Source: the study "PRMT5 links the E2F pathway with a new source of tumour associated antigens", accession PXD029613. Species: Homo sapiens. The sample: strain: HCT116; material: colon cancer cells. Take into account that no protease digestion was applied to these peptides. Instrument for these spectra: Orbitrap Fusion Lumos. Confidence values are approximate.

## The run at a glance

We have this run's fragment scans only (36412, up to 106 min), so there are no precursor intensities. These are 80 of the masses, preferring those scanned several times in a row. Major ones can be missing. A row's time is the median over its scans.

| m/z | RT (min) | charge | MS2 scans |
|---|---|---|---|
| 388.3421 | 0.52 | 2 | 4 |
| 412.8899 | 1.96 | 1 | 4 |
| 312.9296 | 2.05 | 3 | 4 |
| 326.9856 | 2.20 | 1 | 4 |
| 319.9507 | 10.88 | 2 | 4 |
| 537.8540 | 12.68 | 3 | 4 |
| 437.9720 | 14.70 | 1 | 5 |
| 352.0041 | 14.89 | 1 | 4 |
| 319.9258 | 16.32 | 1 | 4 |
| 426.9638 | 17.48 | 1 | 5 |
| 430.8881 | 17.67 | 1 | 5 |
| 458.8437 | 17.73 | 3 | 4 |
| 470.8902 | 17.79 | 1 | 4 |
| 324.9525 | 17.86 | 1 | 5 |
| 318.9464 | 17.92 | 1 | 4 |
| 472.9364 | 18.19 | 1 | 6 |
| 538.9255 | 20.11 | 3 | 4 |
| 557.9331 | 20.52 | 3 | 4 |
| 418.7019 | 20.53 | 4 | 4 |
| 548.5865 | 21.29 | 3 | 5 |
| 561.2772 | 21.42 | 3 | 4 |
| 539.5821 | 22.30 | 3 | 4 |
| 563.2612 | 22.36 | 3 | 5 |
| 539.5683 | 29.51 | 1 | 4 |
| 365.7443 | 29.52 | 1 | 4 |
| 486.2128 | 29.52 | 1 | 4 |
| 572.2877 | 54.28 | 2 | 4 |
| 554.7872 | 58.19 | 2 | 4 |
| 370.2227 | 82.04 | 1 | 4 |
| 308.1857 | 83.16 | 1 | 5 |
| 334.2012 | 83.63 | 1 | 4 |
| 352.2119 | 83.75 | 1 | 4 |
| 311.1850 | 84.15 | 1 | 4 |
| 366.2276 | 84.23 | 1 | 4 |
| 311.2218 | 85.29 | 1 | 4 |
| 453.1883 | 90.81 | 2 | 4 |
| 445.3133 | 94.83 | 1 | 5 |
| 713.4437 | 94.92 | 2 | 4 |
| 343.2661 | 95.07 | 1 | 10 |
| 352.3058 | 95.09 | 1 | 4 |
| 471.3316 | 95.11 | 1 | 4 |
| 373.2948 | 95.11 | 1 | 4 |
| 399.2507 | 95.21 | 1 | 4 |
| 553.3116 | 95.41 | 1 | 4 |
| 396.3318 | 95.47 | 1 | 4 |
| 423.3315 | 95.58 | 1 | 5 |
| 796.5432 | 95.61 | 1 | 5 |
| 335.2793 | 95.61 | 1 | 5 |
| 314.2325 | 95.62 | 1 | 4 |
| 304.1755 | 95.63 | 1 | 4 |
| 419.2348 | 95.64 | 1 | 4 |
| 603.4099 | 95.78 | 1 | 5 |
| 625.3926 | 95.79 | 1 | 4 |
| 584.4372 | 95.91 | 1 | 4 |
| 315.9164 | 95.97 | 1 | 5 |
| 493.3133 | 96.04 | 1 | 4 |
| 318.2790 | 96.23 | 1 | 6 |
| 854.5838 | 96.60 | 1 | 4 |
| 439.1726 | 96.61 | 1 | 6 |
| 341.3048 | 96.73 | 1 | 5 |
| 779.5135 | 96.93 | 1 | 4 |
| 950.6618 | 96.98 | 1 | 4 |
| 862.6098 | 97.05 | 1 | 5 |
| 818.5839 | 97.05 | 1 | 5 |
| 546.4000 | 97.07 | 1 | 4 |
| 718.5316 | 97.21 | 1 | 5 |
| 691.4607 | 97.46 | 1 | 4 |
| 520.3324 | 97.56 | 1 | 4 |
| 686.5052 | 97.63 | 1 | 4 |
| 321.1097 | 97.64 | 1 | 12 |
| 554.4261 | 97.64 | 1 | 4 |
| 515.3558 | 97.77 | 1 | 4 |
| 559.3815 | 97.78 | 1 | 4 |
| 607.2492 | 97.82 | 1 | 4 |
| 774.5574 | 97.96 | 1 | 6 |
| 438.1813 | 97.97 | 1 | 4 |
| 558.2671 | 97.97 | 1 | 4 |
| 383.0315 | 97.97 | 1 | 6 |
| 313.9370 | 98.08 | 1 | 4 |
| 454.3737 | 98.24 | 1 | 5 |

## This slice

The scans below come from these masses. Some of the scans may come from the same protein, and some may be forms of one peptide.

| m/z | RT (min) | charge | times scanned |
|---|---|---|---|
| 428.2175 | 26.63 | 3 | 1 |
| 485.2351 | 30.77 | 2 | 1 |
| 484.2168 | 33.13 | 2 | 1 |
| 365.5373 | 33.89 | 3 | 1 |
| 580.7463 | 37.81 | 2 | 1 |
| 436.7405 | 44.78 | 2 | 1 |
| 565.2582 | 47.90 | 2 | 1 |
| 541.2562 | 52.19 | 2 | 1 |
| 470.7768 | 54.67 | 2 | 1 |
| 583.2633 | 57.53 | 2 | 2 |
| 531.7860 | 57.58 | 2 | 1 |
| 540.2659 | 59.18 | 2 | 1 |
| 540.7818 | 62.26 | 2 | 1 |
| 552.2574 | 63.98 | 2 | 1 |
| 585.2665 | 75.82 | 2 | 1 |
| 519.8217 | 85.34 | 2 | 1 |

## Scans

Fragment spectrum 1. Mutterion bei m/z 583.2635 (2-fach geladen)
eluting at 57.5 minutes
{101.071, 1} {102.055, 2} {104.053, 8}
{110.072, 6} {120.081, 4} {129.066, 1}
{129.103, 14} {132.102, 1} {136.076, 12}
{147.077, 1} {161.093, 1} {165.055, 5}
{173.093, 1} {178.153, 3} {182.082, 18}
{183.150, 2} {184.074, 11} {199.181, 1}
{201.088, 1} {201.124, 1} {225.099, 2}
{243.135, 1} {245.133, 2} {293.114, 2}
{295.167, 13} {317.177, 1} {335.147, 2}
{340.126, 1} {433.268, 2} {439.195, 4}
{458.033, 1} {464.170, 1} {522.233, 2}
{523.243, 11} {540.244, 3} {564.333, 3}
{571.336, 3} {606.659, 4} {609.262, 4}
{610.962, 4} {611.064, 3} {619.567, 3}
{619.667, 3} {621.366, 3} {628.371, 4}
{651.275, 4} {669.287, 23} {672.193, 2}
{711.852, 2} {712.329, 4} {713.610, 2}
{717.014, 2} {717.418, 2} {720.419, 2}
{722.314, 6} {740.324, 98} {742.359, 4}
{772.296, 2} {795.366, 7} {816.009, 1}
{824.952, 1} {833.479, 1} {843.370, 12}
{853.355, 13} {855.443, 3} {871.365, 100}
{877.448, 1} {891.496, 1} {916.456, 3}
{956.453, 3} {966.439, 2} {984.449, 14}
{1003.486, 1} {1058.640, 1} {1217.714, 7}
Peak identities: 182.082 = y1 +Y, 295.167 = y2 +L, 225.099 = b2 +HS, 340.126 = b3 +D, 439.195 = b4 +V, 540.244 = b5 +T, 669.287 = b6 +E, 335.147 = b6 2+, 740.324 = b7 +A, 871.365 = b8 +M, 984.449 = b9 +L, 522.233 = b5-H2O, 651.275 = b6-H2O, 722.314 = b7-H2O, 853.355 = b8-H2O, 966.439 = b9-H2O, 712.329 = a7, 843.370 = a8, 956.453 = a9, 173.093 = internal EA-CO, 201.088 = internal EA, 201.124 = internal VT, 245.133 = internal ML, 102.055 = imm. E, 104.053 = imm. M, 110.072 = imm. H, 136.076 = imm. Y
Proposed sequence: HSDVTEAMLY, very strong
Source protein: Polyadenylate-binding protein 4 (PABPC4, Q13310)

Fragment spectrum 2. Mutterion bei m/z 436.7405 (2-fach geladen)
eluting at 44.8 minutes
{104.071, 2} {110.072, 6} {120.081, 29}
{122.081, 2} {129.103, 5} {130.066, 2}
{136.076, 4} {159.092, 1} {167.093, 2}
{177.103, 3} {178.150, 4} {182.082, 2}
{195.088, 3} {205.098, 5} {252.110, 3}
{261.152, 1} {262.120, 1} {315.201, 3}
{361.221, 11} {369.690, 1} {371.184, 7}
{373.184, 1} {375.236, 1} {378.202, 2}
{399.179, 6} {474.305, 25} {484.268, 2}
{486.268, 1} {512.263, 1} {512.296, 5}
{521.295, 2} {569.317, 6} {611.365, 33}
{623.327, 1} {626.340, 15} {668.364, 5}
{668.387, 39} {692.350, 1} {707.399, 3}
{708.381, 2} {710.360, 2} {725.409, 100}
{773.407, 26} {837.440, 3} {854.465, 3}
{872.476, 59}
Peak identities: 361.221 = y3 +RSV, 474.305 = y4 +I, 611.365 = y5 +H, 668.387 = y6 +G, 725.409 = y7 +G, 205.098 = b2 +FG, 262.120 = b3 +G, 399.179 = b4 +H, 512.263 = b5 +I, 668.364 = b6 +R, 378.202 = b7 2+ +S, 707.399 = y7-H2O, 708.381 = y7-NH3, 369.690 = b7-NH3 2+, 177.103 = a2, 371.184 = a4, 484.268 = a5, 872.476 = parent, 167.093 = internal GH-CO, 195.088 = internal GH, 252.110 = internal GGH, 110.072 = imm. H, 120.081 = imm. F
Proposed sequence: FGGHIRSV, very strong
Source protein: Ubiquitin carboxyl-terminal hydrolase 10 (USP10, Q14694)

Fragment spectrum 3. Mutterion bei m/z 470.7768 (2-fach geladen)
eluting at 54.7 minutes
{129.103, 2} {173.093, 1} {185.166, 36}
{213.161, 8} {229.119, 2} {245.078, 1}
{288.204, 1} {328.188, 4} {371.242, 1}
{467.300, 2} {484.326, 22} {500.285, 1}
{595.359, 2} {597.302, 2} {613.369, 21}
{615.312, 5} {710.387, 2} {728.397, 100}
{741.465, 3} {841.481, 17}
Peak identities: 288.204 = y2 +RL, 484.326 = y4 +PV, 613.369 = y5 +E, 728.397 = y6 +D, 841.481 = y7 +I, 213.161 = b2 +VI, 328.188 = b3 +D, 467.300 = y4-NH3, 595.359 = y5-H2O, 710.387 = y6-H2O, 185.166 = a2, 229.119 = internal ID, 245.078 = internal DE
Proposed sequence: VIDEPVRL, very strong
Source protein: Proliferation marker protein Ki-67 (MKI67, P46013)

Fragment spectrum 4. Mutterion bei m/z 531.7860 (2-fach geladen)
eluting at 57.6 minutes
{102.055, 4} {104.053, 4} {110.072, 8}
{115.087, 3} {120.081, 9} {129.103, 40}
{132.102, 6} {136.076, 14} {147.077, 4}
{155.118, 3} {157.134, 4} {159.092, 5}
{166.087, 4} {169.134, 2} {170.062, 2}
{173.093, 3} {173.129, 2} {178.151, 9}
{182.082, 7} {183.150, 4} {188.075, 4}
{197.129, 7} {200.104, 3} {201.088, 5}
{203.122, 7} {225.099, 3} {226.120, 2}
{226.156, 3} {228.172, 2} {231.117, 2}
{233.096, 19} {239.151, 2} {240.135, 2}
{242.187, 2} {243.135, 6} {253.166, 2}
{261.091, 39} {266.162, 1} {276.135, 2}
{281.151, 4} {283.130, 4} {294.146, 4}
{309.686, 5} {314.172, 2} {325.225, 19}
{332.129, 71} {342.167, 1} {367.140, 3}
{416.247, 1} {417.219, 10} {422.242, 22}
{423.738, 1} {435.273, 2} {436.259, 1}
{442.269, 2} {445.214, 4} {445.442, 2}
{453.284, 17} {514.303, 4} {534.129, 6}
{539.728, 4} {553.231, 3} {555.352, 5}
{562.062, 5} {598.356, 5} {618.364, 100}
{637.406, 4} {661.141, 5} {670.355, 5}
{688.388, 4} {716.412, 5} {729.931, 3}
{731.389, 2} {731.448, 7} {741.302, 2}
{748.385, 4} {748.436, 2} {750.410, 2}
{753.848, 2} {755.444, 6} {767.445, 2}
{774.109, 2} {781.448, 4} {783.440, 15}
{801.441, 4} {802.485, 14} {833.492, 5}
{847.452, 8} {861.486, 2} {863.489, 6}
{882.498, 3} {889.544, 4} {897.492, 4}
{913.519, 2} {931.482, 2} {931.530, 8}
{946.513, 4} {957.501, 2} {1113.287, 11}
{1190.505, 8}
Peak identities: 166.087 = y1 +F, 294.146 = y2 +Q, 422.242 = y3 +K, 618.364 = y5 +PV, 309.686 = y5 2+, 731.448 = y6 +I, 802.485 = y7 +A, 931.530 = y8 +E, 261.091 = b2 +ME, 332.129 = b3 +A, 445.214 = b4 +I, 897.492 = b8, 276.135 = y2-H2O, 913.519 = y8-H2O, 233.096 = a2, 417.219 = a4, 169.134 = internal PV-CO, 173.093 = internal EA-CO, 197.129 = internal PV, 201.088 = internal EA, 228.172 = internal VK, 314.172 = internal EAI, 325.225 = internal PVK, 453.284 = internal PVKQ, 102.055 = imm. E, 104.053 = imm. M, 120.081 = imm. F
Proposed sequence: MEAIPVKQF, very strong
Source protein: Receptor-type tyrosine-protein phosphatase gamma (PTPRG, P23470)

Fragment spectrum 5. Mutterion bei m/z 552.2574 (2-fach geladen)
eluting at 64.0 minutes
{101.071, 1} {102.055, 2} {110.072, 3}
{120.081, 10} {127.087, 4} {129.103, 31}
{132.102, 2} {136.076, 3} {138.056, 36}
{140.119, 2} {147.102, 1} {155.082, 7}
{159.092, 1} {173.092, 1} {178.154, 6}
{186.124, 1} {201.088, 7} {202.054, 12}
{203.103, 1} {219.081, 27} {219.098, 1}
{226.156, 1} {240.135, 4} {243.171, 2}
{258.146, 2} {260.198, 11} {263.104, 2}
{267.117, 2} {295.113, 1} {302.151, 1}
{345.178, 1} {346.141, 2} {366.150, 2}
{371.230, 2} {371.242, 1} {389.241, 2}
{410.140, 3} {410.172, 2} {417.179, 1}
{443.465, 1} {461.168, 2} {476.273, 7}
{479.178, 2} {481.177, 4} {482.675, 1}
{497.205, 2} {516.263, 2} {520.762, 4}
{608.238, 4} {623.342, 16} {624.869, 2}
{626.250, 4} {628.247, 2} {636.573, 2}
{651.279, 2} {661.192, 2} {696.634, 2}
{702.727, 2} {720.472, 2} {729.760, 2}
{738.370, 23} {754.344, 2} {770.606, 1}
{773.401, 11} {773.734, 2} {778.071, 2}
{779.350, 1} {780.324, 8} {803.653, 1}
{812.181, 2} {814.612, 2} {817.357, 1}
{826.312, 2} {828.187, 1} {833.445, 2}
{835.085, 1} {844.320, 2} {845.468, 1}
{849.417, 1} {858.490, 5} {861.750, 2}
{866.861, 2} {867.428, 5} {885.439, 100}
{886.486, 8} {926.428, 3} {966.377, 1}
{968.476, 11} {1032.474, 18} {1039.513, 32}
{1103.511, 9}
Peak identities: 132.102 = y1 +L, 260.198 = y2 +K, 389.241 = y3 +E, 476.273 = y4 +S, 623.342 = y5 +F, 738.370 = y6 +D, 885.439 = y7 +F, 1032.474 = y8 +M(ox), 219.081 = b2 +AM(ox), 366.150 = b3 +F, 481.177 = b4 +D, 628.247 = b5 +F, 844.320 = b7 +SE, 243.171 = y2-NH3, 371.230 = y3-H2O, 867.428 = y7-H2O, 968.476 = y8-CH4SO, 155.082 = b2-CH4SO, 302.151 = b3-CH4SO, 417.179 = b4-CH4SO, 651.279 = b6-CH4SO, 780.324 = b7-CH4SO, 826.312 = b7-H2O, 1103.511 = parent, 240.135 = internal EK-H2O, 258.146 = internal EK, 263.104 = internal FD, 267.117 = internal M(ox)F-CO, 295.113 = internal M(ox)F, 345.178 = internal SEK, 410.140 = internal M(ox)FD, 410.172 = internal FDF, 479.178 = internal DFSE, 497.205 = internal FDFS, 102.055 = imm. E, 120.081 = imm. F
Proposed sequence: AM(ox)FDFSEKL, very strong
Source protein: Nuclear receptor subfamily 1 group D member 1 (NR1D1, P20393)

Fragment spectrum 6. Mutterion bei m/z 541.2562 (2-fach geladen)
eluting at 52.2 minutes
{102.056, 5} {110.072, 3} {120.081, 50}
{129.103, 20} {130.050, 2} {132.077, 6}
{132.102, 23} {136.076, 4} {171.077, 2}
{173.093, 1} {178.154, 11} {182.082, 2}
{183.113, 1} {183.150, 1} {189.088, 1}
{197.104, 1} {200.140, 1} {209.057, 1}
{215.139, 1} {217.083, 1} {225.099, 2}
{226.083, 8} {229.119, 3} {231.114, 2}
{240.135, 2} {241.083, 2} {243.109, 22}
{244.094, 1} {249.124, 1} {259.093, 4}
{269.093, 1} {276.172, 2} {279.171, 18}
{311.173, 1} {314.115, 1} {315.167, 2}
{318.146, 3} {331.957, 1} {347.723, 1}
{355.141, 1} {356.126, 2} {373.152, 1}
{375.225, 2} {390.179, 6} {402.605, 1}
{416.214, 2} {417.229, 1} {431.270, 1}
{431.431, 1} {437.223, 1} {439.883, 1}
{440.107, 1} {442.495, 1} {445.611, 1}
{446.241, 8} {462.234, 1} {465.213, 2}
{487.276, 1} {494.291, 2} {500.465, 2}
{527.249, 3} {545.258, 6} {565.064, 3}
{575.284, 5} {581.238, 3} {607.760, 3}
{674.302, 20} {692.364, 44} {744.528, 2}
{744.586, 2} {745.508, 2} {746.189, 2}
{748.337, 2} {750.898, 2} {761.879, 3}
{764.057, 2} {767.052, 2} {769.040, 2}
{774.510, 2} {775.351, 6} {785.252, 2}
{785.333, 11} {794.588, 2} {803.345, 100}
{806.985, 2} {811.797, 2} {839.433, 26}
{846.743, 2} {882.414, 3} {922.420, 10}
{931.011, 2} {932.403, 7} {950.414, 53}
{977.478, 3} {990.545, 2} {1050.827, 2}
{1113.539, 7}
Peak identities: 132.102 = y1 +L, 279.171 = y2 +F, 200.140 = b2 +KA, 315.167 = b3 +D, 416.214 = b4 +T, 545.258 = b5 +E, 674.302 = b6 +E, 803.345 = b7 +E, 950.414 = b8 +F, 183.113 = b2-NH3, 527.249 = b5-H2O, 785.333 = b7-H2O, 932.403 = b8-H2O, 775.351 = a7, 922.420 = a8, 189.088 = internal DT-CO, 217.083 = internal DT, 241.083 = internal EE-H2O, 259.093 = internal EE, 102.056 = imm. E, 120.081 = imm. F
Proposed sequence: KADTEEEFL, very strong
Source protein: Proliferation marker protein Ki-67 (MKI67, P46013)

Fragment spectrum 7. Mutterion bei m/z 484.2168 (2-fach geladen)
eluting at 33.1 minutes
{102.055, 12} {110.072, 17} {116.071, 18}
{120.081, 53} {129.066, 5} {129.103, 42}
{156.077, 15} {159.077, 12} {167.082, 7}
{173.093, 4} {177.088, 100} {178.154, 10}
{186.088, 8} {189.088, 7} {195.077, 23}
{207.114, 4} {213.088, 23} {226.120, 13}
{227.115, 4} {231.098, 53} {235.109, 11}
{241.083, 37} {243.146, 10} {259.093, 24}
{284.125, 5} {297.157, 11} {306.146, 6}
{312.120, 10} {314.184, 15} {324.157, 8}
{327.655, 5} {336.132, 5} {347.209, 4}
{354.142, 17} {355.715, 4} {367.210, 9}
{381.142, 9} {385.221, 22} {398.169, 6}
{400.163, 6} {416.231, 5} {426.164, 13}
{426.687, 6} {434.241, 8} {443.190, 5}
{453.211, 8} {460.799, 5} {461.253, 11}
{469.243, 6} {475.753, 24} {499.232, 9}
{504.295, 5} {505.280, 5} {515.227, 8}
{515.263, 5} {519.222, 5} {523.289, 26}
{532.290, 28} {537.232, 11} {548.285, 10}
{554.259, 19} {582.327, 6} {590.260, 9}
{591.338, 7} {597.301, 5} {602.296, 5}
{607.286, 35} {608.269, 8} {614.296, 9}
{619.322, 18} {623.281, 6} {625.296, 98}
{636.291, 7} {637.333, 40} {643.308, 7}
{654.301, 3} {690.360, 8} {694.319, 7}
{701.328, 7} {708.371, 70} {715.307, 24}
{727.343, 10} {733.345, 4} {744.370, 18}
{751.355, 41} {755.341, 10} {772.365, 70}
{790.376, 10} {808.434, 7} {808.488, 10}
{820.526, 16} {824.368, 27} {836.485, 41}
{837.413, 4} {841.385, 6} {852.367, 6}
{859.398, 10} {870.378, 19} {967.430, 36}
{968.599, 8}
Peak identities: 116.071 = y1 +P, 515.227 = y4 +FDH, 614.296 = y5 +V, 751.355 = y6 +H, 354.142 = b3 +SEH, 453.211 = b4 +V, 715.307 = b6 +FD, 852.367 = b7 +H, 426.687 = b7 2+, 733.345 = y6-H2O, 336.132 = b3-H2O, 189.088 = a2, 824.368 = a7, 967.430 = parent, 102.055 = imm. E, 110.072 = imm. H, 120.081 = imm. F
Proposed sequence: SEHVFDHP, strong
Source protein: PRELI domain containing protein 3B (PRELID3B, Q9Y3B1)
Further peaks fit a co-eluting peptide: EEANKAFSA [z=2] - 177.088 = y2, 259.093 = b2, 324.157 = y3, 523.289 = y5, 637.333 = y6, 643.308 = b6, 708.371 = y7, 790.376 = b7, 837.413 = y8

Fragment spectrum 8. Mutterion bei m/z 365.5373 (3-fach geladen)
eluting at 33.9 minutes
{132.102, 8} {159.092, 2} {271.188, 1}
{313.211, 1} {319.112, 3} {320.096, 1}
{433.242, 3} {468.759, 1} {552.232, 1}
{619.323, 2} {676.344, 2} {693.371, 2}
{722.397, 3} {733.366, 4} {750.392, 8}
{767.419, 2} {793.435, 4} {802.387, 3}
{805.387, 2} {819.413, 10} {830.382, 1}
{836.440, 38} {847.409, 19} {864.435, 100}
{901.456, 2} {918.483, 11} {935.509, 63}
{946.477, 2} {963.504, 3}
Peak identities: 132.102 = y1 +L, 313.211 = b2 +RR, 693.371 = b5 +HWG, 750.392 = b6 +G, 864.435 = b7 +N, 963.504 = b8 +V, 433.242 = b3-NH3, 619.323 = b4-NH3, 676.344 = b5-NH3, 733.366 = b6-NH3, 847.409 = b7-NH3, 946.477 = b8-NH3, 722.397 = a6, 836.440 = a7, 935.509 = a8, 159.092 = imm. W
Proposed sequence: RRHWGGNVL, very strong
Source protein: Large ribosomal subunit protein eL8 (RPL7A, P62424)

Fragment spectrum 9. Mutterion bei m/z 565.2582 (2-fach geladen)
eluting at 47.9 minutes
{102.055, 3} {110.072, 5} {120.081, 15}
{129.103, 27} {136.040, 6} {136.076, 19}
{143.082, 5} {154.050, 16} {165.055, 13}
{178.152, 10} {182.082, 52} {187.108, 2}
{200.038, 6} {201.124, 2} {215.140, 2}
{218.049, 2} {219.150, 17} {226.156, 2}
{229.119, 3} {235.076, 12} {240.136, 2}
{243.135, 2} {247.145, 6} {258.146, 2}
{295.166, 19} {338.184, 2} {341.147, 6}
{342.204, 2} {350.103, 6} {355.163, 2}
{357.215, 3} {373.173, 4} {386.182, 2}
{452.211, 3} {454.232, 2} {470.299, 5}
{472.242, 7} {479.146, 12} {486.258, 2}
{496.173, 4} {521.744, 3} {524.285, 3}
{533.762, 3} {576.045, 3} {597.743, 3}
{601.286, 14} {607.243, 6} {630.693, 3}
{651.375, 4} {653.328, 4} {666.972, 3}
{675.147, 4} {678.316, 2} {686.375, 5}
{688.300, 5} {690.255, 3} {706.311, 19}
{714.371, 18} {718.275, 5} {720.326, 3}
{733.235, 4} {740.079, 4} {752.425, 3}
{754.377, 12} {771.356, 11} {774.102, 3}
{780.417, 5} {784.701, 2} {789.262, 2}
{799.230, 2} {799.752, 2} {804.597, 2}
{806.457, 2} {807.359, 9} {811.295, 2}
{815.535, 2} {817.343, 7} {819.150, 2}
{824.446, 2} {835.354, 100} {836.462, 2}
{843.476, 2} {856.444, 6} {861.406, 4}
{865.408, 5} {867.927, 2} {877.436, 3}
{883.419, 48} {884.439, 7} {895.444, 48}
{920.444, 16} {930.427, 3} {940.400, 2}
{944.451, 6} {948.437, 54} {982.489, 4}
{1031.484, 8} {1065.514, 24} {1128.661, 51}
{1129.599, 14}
Peak identities: 182.082 = y1 +Y, 295.166 = y2 +L, 651.375 = y5 +KVE, 780.417 = y6 +E, 895.444 = y7 +D, 521.744 = y8 2+ +M(ox), 235.076 = b2 +SM(ox), 350.103 = b3 +D, 479.146 = b4 +E, 607.243 = b5 +K, 706.311 = b6 +V, 835.354 = b7 +E, 948.437 = b8 +L, 877.436 = y7-H2O, 688.300 = b6-H2O, 771.356 = b7-CH4SO, 817.343 = b7-H2O, 884.439 = b8-CH4SO, 930.427 = b8-H2O, 678.316 = a6, 807.359 = a7, 920.444 = a8, 201.124 = internal VE-CO, 215.140 = internal EL-CO, 229.119 = internal VE, 240.136 = internal EK-H2O, 243.135 = internal EL, 258.146 = internal EK, 342.204 = internal VEL, 355.163 = internal DEK-H2O, 357.215 = internal EKV, 373.173 = internal DEK, 470.299 = internal KVEL, 472.242 = internal DEKV, 486.258 = internal EKVE, 102.055 = imm. E, 136.076 = imm. Y
Proposed sequence: SM(ox)DEKVELY, very strong
Source protein: Cytochrome c oxidase subunit 4 isoform 1, mitochondrial (COX4I1, P13073)

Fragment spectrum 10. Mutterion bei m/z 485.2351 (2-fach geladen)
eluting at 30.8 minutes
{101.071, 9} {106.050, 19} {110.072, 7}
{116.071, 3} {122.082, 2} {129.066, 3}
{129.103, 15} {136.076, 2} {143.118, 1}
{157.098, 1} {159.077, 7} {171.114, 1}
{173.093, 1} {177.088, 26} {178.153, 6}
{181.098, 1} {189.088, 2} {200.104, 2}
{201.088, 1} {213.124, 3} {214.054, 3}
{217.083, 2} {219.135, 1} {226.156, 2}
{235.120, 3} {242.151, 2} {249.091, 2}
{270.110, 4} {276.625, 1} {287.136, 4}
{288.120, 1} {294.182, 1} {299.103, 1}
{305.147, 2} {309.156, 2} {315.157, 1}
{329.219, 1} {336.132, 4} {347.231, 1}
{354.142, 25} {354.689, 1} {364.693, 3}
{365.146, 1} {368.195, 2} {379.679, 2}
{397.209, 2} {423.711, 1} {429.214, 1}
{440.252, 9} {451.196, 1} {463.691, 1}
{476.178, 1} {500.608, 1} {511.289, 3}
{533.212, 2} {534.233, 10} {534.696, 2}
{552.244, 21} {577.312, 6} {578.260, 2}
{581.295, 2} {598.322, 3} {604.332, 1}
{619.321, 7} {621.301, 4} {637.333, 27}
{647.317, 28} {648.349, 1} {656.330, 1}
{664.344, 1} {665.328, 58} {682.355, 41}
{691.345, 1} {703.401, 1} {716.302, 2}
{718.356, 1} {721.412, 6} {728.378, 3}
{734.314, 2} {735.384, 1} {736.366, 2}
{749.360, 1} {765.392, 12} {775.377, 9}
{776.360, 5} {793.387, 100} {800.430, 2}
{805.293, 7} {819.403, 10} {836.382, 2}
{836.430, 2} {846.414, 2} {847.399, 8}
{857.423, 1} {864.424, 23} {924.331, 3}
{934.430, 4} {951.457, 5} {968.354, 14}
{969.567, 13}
Peak identities: 106.050 = y1 +S, 177.088 = y2 +A, 305.147 = y3 +Q, 217.083 = b2 +SE, 354.142 = b3 +H, 451.196 = b4 +P, 552.244 = b5 +T, 276.625 = b5 2+, 665.328 = b6 +L, 793.387 = b7 +Q, 864.424 = b8 +A, 159.077 = y2-H2O, 287.136 = y3-H2O, 288.120 = y3-NH3, 598.322 = y6-H2O, 735.384 = y7-H2O, 736.366 = y7-NH3, 368.195 = y7-H2O 2+, 336.132 = b3-H2O, 534.233 = b5-H2O, 647.317 = b6-H2O, 775.377 = b7-H2O, 776.360 = b7-NH3, 846.414 = b8-H2O, 847.399 = b8-NH3, 423.711 = b8-H2O 2+, 189.088 = a2, 637.333 = a6, 765.392 = a7, 836.430 = a8, 200.104 = internal QA, 235.120 = internal HP, 242.151 = internal LQ, 440.252 = internal PTLQ, 511.289 = internal PTLQA, 101.071 = imm. Q, 110.072 = imm. H
Proposed sequence: SEHPTLQAS, very strong
Source protein: HEAT repeat-containing protein 6 (HEATR6, Q6AI08)

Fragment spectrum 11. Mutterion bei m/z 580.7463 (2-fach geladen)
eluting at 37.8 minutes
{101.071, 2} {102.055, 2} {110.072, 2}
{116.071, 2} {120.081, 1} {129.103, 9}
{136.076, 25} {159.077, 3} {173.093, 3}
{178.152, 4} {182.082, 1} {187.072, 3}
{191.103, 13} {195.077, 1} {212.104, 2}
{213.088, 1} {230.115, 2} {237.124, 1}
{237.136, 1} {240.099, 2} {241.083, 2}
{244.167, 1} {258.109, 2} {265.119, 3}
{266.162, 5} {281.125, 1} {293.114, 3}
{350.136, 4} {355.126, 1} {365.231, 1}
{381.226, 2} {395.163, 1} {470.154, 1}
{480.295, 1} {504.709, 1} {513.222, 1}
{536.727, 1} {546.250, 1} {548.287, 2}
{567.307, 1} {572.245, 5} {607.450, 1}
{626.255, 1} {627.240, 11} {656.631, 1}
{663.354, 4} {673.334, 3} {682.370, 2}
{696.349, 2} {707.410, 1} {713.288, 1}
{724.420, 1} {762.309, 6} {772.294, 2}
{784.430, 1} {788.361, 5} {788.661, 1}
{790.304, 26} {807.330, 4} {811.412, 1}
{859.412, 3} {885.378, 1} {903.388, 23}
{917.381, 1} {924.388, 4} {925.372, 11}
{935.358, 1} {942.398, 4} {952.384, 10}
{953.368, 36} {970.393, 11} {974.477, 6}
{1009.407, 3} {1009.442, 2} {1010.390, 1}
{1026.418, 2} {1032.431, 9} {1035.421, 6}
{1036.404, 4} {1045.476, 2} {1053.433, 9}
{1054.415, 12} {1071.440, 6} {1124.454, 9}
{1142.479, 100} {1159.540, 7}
Peak identities: 191.103 = y2 +TA, 673.334 = y5 +RYY, 788.361 = y6 +D, 903.388 = y7 +D, 1032.431 = y8 +E, 258.109 = b2 +QE, 807.330 = b6, 970.393 = b7 +Y, 1071.440 = b8 +T, 173.093 = y2-H2O, 885.378 = y7-H2O, 240.099 = b2-H2O, 241.083 = b2-NH3, 355.126 = b3-H2O, 470.154 = b4-H2O, 626.255 = b5-H2O, 627.240 = b5-NH3, 790.304 = b6-NH3, 395.163 = b6-H2O 2+, 952.384 = b7-H2O, 953.368 = b7-NH3, 1053.433 = b8-H2O, 1054.415 = b8-NH3, 101.071 = a1, 230.115 = a2, 942.398 = a7, 237.124 = internal YT-CO, 265.119 = internal YT, 102.055 = imm. E, 136.076 = imm. Y
Proposed sequence: QEDDRYYTA, very strong
Source protein: Attractin (ATRN, O75882)

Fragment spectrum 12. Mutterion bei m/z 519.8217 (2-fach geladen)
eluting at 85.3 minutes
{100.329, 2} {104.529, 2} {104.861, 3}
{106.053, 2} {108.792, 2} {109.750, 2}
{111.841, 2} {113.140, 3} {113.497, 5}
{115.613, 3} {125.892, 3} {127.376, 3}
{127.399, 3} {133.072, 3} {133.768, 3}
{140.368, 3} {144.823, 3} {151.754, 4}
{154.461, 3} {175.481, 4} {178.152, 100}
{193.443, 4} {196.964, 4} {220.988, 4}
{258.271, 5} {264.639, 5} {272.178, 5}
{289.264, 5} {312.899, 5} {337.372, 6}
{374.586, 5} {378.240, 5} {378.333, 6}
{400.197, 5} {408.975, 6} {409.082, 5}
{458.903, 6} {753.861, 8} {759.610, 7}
Peak identities: no ion series assigned
Proposed sequence: unassigned

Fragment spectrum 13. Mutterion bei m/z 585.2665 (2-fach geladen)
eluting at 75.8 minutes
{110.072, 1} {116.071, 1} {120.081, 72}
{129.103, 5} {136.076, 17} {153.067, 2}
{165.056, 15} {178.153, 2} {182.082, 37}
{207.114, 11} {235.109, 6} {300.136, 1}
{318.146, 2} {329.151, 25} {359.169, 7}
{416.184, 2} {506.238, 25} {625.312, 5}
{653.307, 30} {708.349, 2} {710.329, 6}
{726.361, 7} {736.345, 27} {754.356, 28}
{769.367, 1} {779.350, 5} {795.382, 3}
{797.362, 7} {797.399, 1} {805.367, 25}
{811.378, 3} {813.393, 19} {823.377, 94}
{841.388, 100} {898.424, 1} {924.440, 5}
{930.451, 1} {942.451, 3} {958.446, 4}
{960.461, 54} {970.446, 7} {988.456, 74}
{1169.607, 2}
Peak identities: 182.082 = y1 +Y, 329.151 = y2 +F, 416.184 = y3 +S, 811.378 = y6 +FFT, 359.169 = b3 +RSD, 506.238 = b4 +F, 653.307 = b5 +F, 754.356 = b6 +T, 841.388 = b7 +S, 988.456 = b8 +F, 736.345 = b6-H2O, 823.377 = b7-H2O, 970.446 = b8-H2O, 625.312 = a5, 726.361 = a6, 813.393 = a7, 960.461 = a8, 207.114 = internal SF-CO, 235.109 = internal SF, 120.081 = imm. F, 136.076 = imm. Y
Proposed sequence: RSDFFTSFY, very strong
Source protein: Poly(A) polymerase alpha (PAPOLA, P51003) (or a close relative)

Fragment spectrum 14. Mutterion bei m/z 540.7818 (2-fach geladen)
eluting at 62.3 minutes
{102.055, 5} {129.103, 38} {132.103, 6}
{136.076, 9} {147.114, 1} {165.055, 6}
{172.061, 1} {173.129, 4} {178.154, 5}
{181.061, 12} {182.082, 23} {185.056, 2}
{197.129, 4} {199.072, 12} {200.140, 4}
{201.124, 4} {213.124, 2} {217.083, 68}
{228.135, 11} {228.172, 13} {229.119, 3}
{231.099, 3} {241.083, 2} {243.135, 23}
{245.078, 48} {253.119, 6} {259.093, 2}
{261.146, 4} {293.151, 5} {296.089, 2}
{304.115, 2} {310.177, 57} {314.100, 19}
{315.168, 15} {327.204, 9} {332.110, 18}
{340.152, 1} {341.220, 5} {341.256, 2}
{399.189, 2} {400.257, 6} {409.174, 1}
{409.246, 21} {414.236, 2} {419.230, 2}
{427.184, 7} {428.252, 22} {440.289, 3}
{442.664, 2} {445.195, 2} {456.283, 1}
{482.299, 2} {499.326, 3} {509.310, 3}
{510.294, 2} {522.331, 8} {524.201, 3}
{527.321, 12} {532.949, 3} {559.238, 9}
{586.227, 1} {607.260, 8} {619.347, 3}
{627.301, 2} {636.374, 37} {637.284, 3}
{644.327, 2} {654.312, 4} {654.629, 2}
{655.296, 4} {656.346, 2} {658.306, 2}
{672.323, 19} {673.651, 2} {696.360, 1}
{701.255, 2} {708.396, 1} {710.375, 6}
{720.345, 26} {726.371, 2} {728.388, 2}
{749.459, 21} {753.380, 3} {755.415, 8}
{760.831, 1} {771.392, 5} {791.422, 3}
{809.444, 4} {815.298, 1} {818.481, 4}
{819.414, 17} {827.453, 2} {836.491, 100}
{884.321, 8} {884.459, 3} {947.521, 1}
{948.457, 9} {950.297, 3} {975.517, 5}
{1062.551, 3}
Peak identities: 182.082 = y1 +Y, 310.177 = y2 +K, 409.246 = y3 +V, 522.331 = y4 +L, 708.396 = y6 +AD, 836.491 = y7 +K, 245.078 = b2 +ED, 559.238 = b5 +KAD, 672.323 = b6 +L, 771.392 = b7 +V, 293.151 = y2-NH3, 619.347 = y5-H2O, 818.481 = y7-H2O, 427.184 = b4-NH3, 654.312 = b6-H2O, 655.296 = b6-NH3, 753.380 = b7-H2O, 102.055 = a1, 217.083 = a2, 644.327 = a6, 200.140 = internal KA, 201.124 = internal DL-CO, 228.172 = internal VK, 229.119 = internal DL, 315.168 = internal DKA, 341.256 = internal LVK, 428.252 = internal KADL, 456.283 = internal DLVK, 136.076 = imm. Y
Proposed sequence: EDKADLVKY, strong
Source protein: Pancreatic secretory granule membrane major glycoprotein GP2 (GP2, P55259)

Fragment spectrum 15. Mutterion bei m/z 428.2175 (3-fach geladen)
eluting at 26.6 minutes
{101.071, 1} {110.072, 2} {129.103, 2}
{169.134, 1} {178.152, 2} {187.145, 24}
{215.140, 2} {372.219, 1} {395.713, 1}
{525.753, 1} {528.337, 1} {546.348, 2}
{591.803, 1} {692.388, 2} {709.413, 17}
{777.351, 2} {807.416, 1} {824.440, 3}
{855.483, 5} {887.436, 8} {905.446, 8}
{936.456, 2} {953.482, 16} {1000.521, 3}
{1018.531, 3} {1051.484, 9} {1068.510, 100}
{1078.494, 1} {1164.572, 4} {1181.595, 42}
Peak identities: 709.413 = y5, 824.440 = y6 +D, 953.482 = y7 +E, 1068.510 = y8 +D, 1181.595 = y9 +L, 215.140 = b2 +TL, 692.388 = y5-NH3, 807.416 = y6-NH3, 936.456 = y7-NH3, 1051.484 = y8-NH3, 525.753 = y8-H2O 2+, 1164.572 = y9-NH3, 187.145 = a2, 528.337 = internal SRRK
Proposed sequence: TLDEDSRRKY, very strong
Source protein: Protein ARK2N (ARK2N, Q96B23)

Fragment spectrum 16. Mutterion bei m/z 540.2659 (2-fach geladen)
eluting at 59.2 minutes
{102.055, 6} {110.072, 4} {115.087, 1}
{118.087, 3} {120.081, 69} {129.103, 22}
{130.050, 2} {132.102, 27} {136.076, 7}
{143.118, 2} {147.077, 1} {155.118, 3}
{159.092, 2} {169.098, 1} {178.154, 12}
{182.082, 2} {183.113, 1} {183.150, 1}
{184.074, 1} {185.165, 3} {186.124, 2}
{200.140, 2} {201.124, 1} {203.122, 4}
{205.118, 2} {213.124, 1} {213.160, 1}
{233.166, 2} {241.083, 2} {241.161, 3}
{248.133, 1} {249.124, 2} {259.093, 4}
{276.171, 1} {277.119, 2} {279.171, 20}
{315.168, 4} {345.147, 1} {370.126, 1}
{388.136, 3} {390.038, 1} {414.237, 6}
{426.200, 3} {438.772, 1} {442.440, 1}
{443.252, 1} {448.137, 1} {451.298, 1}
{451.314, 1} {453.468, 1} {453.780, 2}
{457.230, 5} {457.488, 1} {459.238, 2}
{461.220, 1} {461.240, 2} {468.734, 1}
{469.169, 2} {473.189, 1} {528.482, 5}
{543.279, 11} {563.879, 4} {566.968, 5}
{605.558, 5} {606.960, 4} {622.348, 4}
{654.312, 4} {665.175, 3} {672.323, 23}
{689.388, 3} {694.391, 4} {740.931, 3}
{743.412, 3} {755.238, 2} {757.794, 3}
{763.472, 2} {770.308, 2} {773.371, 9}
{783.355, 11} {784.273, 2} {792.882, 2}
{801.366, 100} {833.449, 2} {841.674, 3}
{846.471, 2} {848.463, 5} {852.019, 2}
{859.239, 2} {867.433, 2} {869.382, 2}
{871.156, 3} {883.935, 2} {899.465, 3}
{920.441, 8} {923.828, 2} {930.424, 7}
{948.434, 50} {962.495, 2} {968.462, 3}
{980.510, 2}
Peak identities: 132.102 = y1 +L, 279.171 = y2 +F, 200.140 = b2 +KA, 315.168 = b3 +D, 414.237 = b4 +V, 543.279 = b5 +E, 672.323 = b6 +E, 801.366 = b7 +E, 948.434 = b8 +F, 183.113 = b2-NH3, 654.312 = b6-H2O, 783.355 = b7-H2O, 930.424 = b8-H2O, 773.371 = a7, 920.441 = a8, 241.083 = internal EE-H2O, 249.124 = internal EF-CO, 259.093 = internal EE, 277.119 = internal EF, 370.126 = internal EEE-H2O, 388.136 = internal EEE, 473.189 = internal DVEE, 102.055 = imm. E, 120.081 = imm. F
Proposed sequence: KADVEEEFL, very strong
Source protein: Proliferation marker protein Ki-67 (MKI67, P46013)

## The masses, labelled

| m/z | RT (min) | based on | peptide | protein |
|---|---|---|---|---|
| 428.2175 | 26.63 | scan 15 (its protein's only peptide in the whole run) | TLDEDSRRKY | ARK2N (rests on one peptide) |
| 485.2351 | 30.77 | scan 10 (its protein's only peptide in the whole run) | SEHPTLQAS | HEATR6 (rests on one peptide) |
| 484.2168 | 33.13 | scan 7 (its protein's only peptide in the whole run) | SEHVFDHP | PRELID3B (rests on one peptide) |
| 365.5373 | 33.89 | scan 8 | RRHWGGNVL | RPL7A |
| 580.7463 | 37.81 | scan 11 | QEDDRYYTA | ATRN |
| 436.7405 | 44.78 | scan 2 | FGGHIRSV | USP10 |
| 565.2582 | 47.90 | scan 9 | SM(ox)DEKVELY | COX4I1 |
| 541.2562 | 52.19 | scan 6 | KADTEEEFL | MKI67 |
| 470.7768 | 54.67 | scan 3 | VIDEPVRL | MKI67 |
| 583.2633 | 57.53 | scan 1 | HSDVTEAMLY | PABPC4 |
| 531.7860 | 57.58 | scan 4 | MEAIPVKQF | PTPRG |
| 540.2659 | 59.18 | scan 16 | KADVEEEFL | MKI67 |
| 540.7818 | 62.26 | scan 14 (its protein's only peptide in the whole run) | EDKADLVKY | GP2 (rests on one peptide) |
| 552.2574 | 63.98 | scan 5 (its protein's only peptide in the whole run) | AM(ox)FDFSEKL | NR1D1 (rests on one peptide) |
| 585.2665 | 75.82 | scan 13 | RSDFFTSFY | PAPOLA (or a close relative) |
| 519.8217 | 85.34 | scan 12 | no label | - |

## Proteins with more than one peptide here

- Scans 3, 6 and 16: 3 peptides of Proliferation marker protein Ki-67 (MKI67, P46013). These scans cover residues 75-82, 1153-1161 and 1761-1769 of its 3256 residues.